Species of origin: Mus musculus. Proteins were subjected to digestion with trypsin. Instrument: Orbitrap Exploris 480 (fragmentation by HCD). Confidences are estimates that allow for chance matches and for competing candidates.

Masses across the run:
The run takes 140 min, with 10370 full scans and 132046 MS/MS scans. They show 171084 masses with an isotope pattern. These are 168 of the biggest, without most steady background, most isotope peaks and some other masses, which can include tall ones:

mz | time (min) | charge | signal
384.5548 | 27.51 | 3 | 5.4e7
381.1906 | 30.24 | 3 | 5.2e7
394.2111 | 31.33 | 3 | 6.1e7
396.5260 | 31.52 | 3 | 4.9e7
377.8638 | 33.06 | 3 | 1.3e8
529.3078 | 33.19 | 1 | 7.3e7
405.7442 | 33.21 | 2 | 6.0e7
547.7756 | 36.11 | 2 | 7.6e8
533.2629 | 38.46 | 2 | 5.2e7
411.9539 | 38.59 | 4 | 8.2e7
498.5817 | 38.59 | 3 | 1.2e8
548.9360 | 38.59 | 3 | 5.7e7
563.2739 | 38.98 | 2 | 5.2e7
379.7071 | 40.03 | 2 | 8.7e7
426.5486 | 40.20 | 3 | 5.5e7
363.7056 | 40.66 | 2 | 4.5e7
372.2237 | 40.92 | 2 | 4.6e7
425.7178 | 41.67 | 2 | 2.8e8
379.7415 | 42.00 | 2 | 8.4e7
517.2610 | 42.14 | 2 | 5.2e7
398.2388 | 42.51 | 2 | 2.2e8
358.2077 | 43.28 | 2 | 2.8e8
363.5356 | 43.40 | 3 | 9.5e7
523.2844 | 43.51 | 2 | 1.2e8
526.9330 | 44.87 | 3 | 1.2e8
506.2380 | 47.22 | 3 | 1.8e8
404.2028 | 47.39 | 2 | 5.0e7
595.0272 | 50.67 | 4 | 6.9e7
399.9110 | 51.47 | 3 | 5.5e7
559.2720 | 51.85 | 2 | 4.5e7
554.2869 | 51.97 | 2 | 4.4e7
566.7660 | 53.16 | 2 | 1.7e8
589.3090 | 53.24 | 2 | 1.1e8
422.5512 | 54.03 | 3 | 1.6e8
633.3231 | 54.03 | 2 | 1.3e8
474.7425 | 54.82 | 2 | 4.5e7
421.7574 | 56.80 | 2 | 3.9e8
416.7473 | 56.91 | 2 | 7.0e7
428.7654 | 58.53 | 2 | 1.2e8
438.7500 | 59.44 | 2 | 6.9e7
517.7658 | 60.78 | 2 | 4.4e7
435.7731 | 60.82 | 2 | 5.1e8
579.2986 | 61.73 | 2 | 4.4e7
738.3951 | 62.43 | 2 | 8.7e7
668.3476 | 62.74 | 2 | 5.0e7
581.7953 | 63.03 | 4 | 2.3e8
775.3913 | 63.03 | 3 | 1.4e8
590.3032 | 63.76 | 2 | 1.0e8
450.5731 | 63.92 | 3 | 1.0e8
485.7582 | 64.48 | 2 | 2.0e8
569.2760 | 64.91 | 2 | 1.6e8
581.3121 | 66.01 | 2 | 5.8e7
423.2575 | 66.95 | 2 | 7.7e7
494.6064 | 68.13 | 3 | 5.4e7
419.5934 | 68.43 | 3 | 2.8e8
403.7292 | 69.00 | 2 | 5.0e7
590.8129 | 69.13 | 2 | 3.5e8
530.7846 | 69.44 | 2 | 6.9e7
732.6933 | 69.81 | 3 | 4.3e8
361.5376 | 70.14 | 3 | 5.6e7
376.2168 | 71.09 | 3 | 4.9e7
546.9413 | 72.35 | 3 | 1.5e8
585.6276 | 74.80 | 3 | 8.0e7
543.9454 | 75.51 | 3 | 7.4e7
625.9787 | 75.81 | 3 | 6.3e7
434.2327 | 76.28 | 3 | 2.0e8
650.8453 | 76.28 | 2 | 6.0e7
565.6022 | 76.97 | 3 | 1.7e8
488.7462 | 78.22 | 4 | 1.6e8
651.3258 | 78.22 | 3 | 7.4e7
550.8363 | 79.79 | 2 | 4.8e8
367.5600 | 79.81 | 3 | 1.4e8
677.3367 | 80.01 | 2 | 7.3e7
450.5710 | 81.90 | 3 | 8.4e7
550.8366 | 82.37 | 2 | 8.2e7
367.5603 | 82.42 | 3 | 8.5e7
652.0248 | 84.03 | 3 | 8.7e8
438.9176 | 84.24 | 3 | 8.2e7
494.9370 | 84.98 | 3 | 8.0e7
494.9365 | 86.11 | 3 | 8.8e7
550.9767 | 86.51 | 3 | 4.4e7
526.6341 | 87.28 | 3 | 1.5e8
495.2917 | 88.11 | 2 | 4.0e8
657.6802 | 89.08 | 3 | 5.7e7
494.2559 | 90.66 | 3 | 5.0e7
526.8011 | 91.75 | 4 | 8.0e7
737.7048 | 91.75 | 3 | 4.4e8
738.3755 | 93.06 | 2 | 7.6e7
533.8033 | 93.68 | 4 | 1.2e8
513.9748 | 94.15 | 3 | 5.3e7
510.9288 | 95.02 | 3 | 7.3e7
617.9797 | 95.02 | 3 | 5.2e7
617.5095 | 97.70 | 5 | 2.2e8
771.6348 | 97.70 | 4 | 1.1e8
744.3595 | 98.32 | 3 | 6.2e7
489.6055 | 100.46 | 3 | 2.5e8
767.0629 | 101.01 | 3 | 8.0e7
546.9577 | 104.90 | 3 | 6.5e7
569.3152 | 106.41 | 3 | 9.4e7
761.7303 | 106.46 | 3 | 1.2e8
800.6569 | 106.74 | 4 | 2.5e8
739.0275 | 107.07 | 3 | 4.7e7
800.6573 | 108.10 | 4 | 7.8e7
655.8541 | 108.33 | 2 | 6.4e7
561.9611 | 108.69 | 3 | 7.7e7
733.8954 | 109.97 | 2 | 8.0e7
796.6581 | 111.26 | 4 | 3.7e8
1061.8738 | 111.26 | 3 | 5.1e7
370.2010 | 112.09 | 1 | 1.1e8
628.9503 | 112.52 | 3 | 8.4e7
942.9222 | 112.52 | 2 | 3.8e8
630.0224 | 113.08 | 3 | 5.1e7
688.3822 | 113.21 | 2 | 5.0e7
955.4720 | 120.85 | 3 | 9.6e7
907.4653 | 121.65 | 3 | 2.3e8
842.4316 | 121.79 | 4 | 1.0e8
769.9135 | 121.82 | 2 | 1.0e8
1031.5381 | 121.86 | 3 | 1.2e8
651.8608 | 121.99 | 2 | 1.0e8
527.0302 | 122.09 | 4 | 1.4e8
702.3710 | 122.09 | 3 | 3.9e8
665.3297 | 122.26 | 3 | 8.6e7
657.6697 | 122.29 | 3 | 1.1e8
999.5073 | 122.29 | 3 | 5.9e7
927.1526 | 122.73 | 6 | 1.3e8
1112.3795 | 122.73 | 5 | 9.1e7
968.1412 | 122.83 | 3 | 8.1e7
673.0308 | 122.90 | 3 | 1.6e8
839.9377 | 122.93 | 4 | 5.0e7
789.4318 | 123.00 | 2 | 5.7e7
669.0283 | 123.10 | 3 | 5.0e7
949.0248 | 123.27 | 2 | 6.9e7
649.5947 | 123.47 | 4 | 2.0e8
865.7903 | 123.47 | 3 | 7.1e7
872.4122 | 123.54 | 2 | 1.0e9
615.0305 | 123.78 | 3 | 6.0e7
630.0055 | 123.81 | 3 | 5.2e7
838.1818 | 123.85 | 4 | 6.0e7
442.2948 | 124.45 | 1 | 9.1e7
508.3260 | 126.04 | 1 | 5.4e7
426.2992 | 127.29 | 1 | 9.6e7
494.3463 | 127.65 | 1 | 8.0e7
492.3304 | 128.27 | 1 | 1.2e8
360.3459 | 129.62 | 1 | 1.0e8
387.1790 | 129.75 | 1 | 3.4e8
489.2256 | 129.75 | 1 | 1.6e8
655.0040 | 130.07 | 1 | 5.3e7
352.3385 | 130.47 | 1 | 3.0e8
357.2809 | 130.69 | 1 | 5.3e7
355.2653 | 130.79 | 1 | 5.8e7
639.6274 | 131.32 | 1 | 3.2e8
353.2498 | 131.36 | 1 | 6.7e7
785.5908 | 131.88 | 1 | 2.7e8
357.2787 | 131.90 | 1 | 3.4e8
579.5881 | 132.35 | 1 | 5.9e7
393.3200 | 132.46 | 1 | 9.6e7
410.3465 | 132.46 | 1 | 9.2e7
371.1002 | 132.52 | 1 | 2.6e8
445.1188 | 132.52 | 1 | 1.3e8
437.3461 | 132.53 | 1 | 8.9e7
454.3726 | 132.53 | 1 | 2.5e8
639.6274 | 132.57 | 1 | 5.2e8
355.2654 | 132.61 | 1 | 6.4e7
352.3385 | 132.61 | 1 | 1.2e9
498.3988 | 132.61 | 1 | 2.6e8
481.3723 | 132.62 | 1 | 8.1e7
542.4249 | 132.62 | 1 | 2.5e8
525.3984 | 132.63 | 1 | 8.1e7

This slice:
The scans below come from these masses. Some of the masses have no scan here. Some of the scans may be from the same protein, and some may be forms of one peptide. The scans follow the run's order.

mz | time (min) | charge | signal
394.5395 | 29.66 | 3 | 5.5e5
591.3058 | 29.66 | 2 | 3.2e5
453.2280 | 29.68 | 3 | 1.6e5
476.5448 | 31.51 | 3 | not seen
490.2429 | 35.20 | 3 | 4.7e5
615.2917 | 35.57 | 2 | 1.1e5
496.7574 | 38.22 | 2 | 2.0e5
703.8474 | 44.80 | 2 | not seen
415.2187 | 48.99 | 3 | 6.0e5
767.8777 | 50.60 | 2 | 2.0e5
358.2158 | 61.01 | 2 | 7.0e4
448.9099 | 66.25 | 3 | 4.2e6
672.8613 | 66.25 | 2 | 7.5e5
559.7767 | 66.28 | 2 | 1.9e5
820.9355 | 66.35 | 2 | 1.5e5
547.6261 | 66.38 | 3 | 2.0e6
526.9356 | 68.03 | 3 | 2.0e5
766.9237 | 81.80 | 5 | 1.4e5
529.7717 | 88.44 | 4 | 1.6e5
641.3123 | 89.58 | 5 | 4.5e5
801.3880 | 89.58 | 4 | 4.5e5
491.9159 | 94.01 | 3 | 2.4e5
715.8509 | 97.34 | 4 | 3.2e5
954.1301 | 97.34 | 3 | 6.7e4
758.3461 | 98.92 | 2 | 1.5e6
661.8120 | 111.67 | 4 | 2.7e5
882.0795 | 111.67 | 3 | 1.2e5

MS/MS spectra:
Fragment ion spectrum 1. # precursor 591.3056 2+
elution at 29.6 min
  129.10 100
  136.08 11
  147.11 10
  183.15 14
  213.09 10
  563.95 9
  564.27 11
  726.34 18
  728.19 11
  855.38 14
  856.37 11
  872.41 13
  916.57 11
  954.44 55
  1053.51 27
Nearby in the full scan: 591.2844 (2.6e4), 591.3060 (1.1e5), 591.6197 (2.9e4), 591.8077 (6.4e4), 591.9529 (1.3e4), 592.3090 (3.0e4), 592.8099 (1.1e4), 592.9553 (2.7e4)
Assigned peaks: y1 147.11; y6 726.34; y7 855.38; y8 954.44; y9 1053.51; y1-H2O 129.10; imm. Y 136.08
Ranked matches:
  KVVETEDAYK (confidence 0.99)

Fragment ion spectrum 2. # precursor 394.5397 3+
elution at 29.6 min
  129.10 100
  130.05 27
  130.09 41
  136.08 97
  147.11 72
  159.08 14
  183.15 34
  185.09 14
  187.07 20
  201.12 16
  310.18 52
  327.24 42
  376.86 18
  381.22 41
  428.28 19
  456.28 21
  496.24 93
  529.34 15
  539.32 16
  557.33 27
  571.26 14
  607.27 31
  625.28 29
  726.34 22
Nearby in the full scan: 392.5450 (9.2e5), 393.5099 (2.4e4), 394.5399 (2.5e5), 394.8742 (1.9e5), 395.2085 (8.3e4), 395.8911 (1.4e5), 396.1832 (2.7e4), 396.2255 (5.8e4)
Assigned peaks: y1 147.11; y2 310.18; y3 381.22; y4 496.24; y5 625.28; y6 726.34; b3 327.24; b4 456.28; b5 557.33; y1-H2O 129.10; y1-NH3 130.09; y5-H2O 607.27; b5-H2O 539.32; a5 529.34; int(DA-CO) 159.08; int(DA) 187.07; imm. Y 136.08
Ranked matches:
  KVVETEDAYK (confidence 0.99)

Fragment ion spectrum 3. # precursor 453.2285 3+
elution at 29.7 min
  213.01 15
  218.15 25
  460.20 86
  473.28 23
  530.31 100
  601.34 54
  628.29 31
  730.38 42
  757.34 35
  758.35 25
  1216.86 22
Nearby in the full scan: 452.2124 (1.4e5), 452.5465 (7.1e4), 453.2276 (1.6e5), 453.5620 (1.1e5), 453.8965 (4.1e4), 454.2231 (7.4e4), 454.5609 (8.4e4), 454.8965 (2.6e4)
Assigned peaks: y4 473.28; y5 530.31; y6 601.34; y7 730.38; b4 460.20; b6 628.29; b7 757.34
Ranked matches:
  KDSEPAEAGGIQR (confidence 0.90)

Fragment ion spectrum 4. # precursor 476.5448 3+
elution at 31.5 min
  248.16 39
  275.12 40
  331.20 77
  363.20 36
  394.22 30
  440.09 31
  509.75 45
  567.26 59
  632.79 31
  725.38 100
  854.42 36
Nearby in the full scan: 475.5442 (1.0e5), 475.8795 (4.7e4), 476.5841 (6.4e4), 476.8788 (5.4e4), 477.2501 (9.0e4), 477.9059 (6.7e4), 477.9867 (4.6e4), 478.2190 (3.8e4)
Assigned peaks: y8^2 509.75; y9^2 567.26; y10^2 632.79
Ranked matches:
  YMDSREDEQVR (confidence 0.90)

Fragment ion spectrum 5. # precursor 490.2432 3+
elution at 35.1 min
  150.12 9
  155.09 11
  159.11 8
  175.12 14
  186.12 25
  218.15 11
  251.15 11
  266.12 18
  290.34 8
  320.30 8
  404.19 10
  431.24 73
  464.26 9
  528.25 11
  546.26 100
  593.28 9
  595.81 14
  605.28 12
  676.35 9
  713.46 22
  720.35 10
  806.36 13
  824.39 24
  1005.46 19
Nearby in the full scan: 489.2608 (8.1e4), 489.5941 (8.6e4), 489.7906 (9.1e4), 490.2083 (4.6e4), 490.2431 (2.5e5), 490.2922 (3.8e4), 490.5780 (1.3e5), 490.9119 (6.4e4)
Assigned peaks: y1 175.12; y4 431.24; y5 546.26; y10 1005.46; b4 464.26; b8 824.39; y5-H2O 528.25; a2 186.12; int(IH) 251.15
Ranked matches:
  NVIHASDSVDGAQR (confidence 0.90)

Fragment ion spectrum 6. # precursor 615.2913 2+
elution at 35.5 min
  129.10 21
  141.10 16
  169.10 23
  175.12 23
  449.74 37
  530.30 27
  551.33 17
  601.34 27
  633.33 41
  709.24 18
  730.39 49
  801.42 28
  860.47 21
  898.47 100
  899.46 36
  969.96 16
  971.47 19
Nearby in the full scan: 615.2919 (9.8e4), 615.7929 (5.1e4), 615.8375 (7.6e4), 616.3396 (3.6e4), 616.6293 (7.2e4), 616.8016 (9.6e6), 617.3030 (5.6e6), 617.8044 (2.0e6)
Against scan 3, the neutral mass is about 128.10 Da lighter. The peaks in common include that scan's y5, y6 and y7.
Assigned peaks: y1 175.12; y5 530.30; y6 601.34; y7 730.39; y8 801.42; y9 898.47; y9^2 449.74; int(PA-CO) 141.10; int(PA) 169.10
Ranked matches:
  DSEPAEAGGIQR (confidence 0.99)

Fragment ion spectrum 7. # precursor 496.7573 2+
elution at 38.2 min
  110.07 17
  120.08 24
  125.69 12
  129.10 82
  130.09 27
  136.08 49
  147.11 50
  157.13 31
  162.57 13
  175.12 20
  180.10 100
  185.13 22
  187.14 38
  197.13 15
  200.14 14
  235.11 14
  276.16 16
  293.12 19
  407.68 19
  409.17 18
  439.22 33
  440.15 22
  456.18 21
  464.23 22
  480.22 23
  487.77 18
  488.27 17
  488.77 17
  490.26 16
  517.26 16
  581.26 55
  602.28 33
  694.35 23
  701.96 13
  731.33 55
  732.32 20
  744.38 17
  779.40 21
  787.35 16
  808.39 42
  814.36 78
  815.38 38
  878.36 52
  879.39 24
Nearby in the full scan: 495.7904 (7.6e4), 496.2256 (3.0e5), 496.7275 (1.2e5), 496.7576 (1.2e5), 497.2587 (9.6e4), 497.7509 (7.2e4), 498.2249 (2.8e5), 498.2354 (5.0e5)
Assigned peaks: y1 147.11; y3 409.17; y4 480.22; y5 581.26; y6 694.35; y7 808.39; b2 185.13; y1-H2O 129.10; y1-NH3 130.09; y5-CH4SO 517.26; a2 157.13
Ranked matches:
  LANITAM[+15.9949]DK (confidence 0.99)

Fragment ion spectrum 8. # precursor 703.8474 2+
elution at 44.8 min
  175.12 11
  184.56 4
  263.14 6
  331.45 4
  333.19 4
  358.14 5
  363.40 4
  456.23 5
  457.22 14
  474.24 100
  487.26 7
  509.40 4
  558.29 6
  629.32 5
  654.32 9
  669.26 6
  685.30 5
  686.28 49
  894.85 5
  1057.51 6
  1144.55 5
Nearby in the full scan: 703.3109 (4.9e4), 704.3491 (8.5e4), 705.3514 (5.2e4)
Assigned peaks: y1 175.12; y3 333.19; y5 487.26; y6 558.29; y11 1057.51; y12 1144.55; y13^2 654.32; b2 263.14
Ranked matches:
  VYSPTTEAAPGTGR (confidence 0.99)

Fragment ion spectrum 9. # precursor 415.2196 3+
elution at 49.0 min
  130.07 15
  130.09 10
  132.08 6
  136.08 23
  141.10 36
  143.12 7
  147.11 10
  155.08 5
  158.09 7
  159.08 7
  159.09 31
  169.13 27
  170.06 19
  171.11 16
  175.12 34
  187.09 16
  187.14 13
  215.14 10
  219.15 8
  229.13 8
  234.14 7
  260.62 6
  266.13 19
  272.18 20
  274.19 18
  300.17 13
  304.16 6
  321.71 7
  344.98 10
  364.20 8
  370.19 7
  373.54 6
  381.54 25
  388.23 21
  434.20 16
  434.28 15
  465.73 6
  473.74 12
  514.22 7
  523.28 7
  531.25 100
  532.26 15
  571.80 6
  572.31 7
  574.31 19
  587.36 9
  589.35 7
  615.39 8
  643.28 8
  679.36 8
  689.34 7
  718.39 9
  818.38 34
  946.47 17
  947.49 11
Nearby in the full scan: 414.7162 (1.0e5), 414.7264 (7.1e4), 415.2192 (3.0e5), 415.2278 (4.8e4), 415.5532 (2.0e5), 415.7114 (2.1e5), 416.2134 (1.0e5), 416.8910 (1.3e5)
Assigned peaks: y1 175.12; y2 274.19; y3 388.23; y4 574.31; y5 689.34; y6 818.38; y7 946.47; y7^2 473.74; y8^2 523.28; y9^2 571.80; y9^3 381.54; y1-NH3 158.09; a2 171.11; imm. W 159.09
Ranked matches:
  TPVKEDWNVR (confidence 0.99)

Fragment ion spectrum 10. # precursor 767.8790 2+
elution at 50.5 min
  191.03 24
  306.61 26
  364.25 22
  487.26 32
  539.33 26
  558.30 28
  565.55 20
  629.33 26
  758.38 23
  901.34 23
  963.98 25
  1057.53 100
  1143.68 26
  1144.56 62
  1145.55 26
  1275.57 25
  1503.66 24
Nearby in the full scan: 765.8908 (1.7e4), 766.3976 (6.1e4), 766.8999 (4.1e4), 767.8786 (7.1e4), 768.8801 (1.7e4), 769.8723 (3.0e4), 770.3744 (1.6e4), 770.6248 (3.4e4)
Compared with scan 8, the neutral mass is about 128.06 Da heavier. The peaks in common include that scan's y5, y6, y11 and y12.
Assigned peaks: y5 487.26; y6 558.30; y7 629.33; y8 758.38; y11 1057.53; y12 1144.56; b12 1145.55
Ranked matches:
  GAVYSPTTEAAPGTGR (confidence 0.90)

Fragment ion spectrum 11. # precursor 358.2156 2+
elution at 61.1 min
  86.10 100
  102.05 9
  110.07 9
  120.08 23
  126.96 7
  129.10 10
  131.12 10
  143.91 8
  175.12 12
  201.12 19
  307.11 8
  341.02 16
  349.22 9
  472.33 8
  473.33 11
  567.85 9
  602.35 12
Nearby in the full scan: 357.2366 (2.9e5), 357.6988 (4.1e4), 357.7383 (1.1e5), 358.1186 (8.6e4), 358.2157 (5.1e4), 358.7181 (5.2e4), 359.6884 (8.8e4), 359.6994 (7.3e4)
Assigned peaks: no ion series assigned
Ranked matches: no peptide assigned

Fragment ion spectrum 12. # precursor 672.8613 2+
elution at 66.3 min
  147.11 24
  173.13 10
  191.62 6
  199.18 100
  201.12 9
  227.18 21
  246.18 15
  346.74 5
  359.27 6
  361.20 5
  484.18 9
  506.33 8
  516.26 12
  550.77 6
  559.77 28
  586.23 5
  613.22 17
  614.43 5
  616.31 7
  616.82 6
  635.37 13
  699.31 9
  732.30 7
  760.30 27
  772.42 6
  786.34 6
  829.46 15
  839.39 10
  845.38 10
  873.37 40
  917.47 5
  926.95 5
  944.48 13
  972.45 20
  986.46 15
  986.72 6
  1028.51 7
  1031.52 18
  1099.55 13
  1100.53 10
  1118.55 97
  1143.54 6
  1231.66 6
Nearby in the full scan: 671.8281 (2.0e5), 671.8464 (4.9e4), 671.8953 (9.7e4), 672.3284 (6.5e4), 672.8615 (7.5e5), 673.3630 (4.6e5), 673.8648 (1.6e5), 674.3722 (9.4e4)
Assigned peaks: y1 147.11; y2 246.18; y3 359.27; y4 506.33; y5 635.37; y6 772.42; y7 829.46; y8 944.48; y9 1031.52; y10 1118.55; y10^2 559.77; y11^2 616.31; b2 227.18; b5 516.26; b8 839.39; b9 986.46; b10 1099.55; y10-H2O 1100.53; y10-H2O^2 550.77; a2 199.18; int(IS-CO) 173.13; int(IS) 201.12
Ranked matches:
  LISSDGHEFIVK (confidence 0.99)

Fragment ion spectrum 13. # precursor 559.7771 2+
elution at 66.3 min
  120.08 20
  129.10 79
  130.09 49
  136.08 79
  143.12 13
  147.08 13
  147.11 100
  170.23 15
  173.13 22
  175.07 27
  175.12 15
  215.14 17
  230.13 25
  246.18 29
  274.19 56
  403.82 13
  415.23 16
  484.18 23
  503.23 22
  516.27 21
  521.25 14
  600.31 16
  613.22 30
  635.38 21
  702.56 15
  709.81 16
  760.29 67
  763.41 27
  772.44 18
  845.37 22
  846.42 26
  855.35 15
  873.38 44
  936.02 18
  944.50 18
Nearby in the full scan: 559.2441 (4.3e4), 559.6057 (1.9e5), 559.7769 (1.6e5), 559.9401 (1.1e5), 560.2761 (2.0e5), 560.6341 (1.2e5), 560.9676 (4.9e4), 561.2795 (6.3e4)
Against scan 12, the neutral mass is about 226.17 Da lighter. Recurring here: scan 12's y1, y2, y5 and y6. Shifted by that mass: that scan's b8 to 613.22 (b6 here), b9 to 760.29 (b7 here), b10 to 873.38 (b8 here).
Assigned peaks: y1 147.11; y2 246.18; y5 635.38; y6 772.44; y7^2 415.23; y9^2 516.27; b2 175.07; b5 484.18; b6 613.22; b7 760.29; b8 873.38; y1-H2O 129.10; y1-NH3 130.09; b8-H2O 855.35; a2 147.08; a8 845.37; imm. F 120.08
Ranked matches:
  SSDGHEFIVK (confidence 0.99)

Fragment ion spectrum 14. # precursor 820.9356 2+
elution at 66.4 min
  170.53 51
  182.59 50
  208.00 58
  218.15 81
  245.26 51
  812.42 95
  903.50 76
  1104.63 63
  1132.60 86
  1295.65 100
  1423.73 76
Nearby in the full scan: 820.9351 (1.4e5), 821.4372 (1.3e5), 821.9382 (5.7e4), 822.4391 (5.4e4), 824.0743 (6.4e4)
Assigned peaks: y2 218.15; b7 903.50; b9 1132.60; b10 1295.65; b11 1423.73; precursor-NH3^2 812.42
Ranked matches:
  LYRVELEQTYQAK (confidence 0.90)

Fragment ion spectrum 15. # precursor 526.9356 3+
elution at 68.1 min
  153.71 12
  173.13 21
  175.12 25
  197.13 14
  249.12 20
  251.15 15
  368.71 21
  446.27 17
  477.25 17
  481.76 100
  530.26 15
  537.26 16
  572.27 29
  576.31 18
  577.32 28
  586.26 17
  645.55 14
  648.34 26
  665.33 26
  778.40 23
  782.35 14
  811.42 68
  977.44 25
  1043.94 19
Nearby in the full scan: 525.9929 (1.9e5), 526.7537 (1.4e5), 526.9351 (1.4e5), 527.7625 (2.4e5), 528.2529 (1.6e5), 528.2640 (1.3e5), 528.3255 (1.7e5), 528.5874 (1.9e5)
Assigned peaks: y1 175.12; y4 446.27; y5 577.32; y7 811.42; b5 572.27
Ranked matches:
  GEKEQPVYAMTGLR (confidence 0.90)

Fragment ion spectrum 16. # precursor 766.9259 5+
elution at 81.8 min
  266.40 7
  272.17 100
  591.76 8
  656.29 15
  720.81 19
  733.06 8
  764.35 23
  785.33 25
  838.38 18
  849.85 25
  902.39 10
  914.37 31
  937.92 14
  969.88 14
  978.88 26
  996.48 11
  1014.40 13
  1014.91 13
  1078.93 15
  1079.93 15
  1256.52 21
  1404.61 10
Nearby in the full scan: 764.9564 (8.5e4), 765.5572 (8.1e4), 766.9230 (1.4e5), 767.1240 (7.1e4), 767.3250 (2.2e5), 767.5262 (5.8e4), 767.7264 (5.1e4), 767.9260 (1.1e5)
Assigned peaks: y2 272.17; y13^2 764.35; y15^2 902.39; y16^2 937.92; b11^2 591.76; b12^2 656.29; b13^2 720.81; b14^2 785.33; b15^2 849.85; b16^2 914.37; b17^2 978.88; b18^2 1014.40; b19^2 1078.93; b17-H2O^2 969.88
Ranked matches:
  HSSVQGREN[+0.9840]GEEEEEEEAEFGEEDLFHQQGDPR (confidence 0.80)
  HSSVQ[+0.9840]GRENGEEEEEEEAEFGEEDLFHQQGDPR (confidence 0.10)
The peaks do not settle the modification site.

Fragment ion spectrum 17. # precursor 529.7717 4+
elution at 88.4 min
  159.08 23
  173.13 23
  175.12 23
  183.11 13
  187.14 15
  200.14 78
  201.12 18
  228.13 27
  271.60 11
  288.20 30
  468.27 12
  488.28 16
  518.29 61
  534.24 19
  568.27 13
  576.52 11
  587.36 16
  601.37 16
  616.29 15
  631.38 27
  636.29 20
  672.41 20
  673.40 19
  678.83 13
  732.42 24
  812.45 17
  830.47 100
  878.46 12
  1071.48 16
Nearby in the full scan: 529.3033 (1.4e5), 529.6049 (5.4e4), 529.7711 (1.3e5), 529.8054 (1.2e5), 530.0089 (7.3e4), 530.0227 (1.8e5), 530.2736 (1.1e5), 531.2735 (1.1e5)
Assigned peaks: y1 175.12; y2 288.20; y4 518.29; y5 631.38; y6 732.42; b2 201.12; b10^2 534.24; b12^2 636.29; b2-H2O 183.11; a2 173.13
Ranked matches:
  SLKEANHDGDFGITLTELR (confidence 0.90)

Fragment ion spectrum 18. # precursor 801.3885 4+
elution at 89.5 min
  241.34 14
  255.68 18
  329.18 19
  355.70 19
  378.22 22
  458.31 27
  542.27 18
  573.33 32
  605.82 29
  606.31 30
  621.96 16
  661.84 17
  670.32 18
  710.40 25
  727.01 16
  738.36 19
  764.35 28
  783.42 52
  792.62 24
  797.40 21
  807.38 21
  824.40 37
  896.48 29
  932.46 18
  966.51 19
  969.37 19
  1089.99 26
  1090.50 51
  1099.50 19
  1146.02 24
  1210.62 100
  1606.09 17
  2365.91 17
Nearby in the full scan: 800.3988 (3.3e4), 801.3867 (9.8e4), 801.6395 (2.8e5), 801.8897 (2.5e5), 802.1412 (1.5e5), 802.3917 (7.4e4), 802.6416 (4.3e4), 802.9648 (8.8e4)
Assigned peaks: y4 458.31; y5 573.33; y6 710.40; y6^2 355.70; y9 966.51; y11 1210.62; y11^2 605.82; y15^2 824.40; y20^2 1089.99; y22^3 807.38; b5 542.27; b6 670.32; b7 783.42; b8 896.48; b21-NH3^2 1146.02; int(SQL) 329.18
Ranked matches:
  LFGHSQLLQSDDDVGDHQPFANAHDVLAR (confidence 0.90)

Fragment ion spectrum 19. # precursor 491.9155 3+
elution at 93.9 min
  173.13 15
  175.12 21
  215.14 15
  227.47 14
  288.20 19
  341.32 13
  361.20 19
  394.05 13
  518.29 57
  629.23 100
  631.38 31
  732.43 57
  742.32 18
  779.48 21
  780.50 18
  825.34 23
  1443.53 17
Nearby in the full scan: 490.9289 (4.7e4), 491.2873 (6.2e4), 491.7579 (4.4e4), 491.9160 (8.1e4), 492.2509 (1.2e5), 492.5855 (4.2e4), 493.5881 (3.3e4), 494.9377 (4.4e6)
Relative to scan 17, the neutral mass is about 642.33 Da lighter. Recurring here: scan 17's y1, y2, y4, y5 and y6.
Assigned peaks: y1 175.12; y2 288.20; y4 518.29; y5 631.38; y6 732.43; b6 629.23; b7 742.32; int(IT) 215.14
Ranked matches:
  HDGDFGITLTELR (confidence 0.99)

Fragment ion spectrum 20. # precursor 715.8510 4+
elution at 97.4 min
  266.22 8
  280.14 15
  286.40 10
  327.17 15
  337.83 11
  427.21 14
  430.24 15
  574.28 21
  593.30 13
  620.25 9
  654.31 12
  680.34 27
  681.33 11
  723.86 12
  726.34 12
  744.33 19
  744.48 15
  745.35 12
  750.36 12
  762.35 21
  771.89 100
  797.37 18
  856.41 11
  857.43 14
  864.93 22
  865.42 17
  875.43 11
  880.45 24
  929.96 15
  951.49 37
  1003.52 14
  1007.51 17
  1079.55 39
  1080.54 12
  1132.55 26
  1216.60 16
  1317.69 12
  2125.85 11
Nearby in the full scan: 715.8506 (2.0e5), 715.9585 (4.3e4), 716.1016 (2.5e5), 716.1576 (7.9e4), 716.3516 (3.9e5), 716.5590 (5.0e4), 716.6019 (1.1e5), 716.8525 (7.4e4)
Assigned peaks: y4 430.24; y5 593.30; y6 680.34; y8 880.45; y9 951.49; y10 1079.55; y11 1216.60; y14^2 771.89; y15^2 864.93; b3 280.14; b4 427.21; b5 574.28; b7 762.35; b8 875.43; b9 1003.52; b10 1132.55; y15-NH3^2 856.41; b7-H2O 744.33; b8-H2O 857.43; int(PQT) 327.17
Ranked matches:
  AAHFFSTLQEWPQTHQASISYTGPR (confidence 0.99)

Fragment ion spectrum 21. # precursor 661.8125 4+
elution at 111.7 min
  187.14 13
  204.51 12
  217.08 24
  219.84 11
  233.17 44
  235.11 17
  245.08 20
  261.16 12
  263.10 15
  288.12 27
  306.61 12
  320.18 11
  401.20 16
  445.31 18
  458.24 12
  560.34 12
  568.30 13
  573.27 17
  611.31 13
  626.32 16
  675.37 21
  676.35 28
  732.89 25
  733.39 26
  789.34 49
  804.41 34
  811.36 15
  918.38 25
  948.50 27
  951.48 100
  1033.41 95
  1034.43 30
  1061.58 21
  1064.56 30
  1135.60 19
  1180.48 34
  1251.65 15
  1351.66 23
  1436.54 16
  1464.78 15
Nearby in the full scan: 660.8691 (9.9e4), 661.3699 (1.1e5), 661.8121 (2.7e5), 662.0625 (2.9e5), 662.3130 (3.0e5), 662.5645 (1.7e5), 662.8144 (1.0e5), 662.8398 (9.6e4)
Assigned peaks: y4 445.31; y5 560.34; y6 675.37; y7 804.41; y8 951.48; y9 1064.56; y10 1135.60; y10^2 568.30; y12 1351.66; y12^2 676.35; y13 1464.78; y13^2 732.89; b4 458.24; b5 573.27; b7 789.34; b8 918.38; b9 1033.41; b10 1180.48; b18-NH3^2 1034.43; int(SE) 217.08; int(DF-CO) 235.11; int(ED) 245.08; int(DF) 263.10; int(TDA) 288.12; int(LTDA) 401.20; y13^2 M+1 733.39
Ranked matches:
  DSVRDSEEDFLTDAIFEDDGIKK (confidence 0.99)

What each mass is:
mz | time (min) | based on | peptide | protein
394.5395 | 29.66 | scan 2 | KVVETEDAYK | Rab35
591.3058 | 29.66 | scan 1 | KVVETEDAYK | Rab35
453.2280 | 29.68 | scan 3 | KDSEPAEAGGIQR | Snx9
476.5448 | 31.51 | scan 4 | YMDSREDEQVR | Efl1
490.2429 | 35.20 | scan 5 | NVIHASDSVDGAQR | Nme4
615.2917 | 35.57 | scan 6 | DSEPAEAGGIQR | Snx9
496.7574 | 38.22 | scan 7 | LANITAM[+15.9949]DK | Casp1
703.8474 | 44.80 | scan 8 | VYSPTTEAAPGTGR | Cmtm6
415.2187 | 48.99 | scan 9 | TPVKEDWNVR | Gtf2i
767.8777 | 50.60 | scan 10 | GAVYSPTTEAAPGTGR | Cmtm6
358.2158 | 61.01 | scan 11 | unassigned | -
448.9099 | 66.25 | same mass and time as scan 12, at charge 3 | LISSDGHEFIVK | Eloc
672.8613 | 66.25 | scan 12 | LISSDGHEFIVK | Eloc
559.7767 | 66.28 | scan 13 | SSDGHEFIVK | Eloc
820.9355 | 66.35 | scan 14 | LYRVELEQTYQAK | Lmnb2
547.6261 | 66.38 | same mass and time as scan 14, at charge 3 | LYRVELEQTYQAK | Lmnb2
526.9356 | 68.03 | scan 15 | GEKEQPVYAMTGLR | Agk
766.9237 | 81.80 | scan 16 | HSSVQGREN[+0.9840]GEEEEEEEAEFGEEDLFHQQGDPR (site uncertain) | Lmnb2
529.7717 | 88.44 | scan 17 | SLKEANHDGDFGITLTELR | Atp2b1
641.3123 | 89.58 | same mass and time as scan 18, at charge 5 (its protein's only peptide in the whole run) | LFGHSQLLQSDDDVGDHQPFANAHDVLAR | Tmem9b (rests on one peptide)
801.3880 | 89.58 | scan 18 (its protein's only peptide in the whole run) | LFGHSQLLQSDDDVGDHQPFANAHDVLAR | Tmem9b (rests on one peptide)
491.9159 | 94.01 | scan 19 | HDGDFGITLTELR | Atp2b1
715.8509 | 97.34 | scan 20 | AAHFFSTLQEWPQTHQASISYTGPR | Agk
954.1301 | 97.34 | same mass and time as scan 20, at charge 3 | AAHFFSTLQEWPQTHQASISYTGPR | Agk
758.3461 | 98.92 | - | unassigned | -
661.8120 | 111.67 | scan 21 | DSVRDSEEDFLTDAIFEDDGIKK | Casp1
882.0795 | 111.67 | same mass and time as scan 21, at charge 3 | DSVRDSEEDFLTDAIFEDDGIKK | Casp1

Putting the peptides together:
- Scans 3 and 6: 2 peptides of Sorting nexin-9 (Snx9, Q91VH2). These scans cover residues 179-191 of its 595 residues.
- Scans 7 and 21: 2 peptides of Caspase-1 (Casp1, P29452). These scans cover residues 45-53 and 296-318 of its 402 residues.
- Scans 8 and 10: 2 peptides of CKLF-like MARVEL transmembrane domain-containing protein 6 (Cmtm6, Q9CZ69). These scans cover residues 4-19 of its 183 residues.
- Scans 12 and 13: 2 peptides of Elongin-C (Eloc, P83940). These scans cover residues 21-32 of its 112 residues.
- Scans 14 and 16: 2 peptides of Lamin-B2 (Lmnb2, P21619). These scans cover residues 251-263 and 555-587 of its 596 residues.
- Scans 15 and 20: 2 peptides of Acylglycerol kinase, mitochondrial (Agk, Q9ESW4). These scans cover residues 197-210 and 234-258 of its 421 residues.
- Scans 17 and 19: 2 peptides of Plasma membrane calcium-transporting ATPase 1 (Atp2b1, G5E829). These scans cover residues 17-35 of its 1220 residues.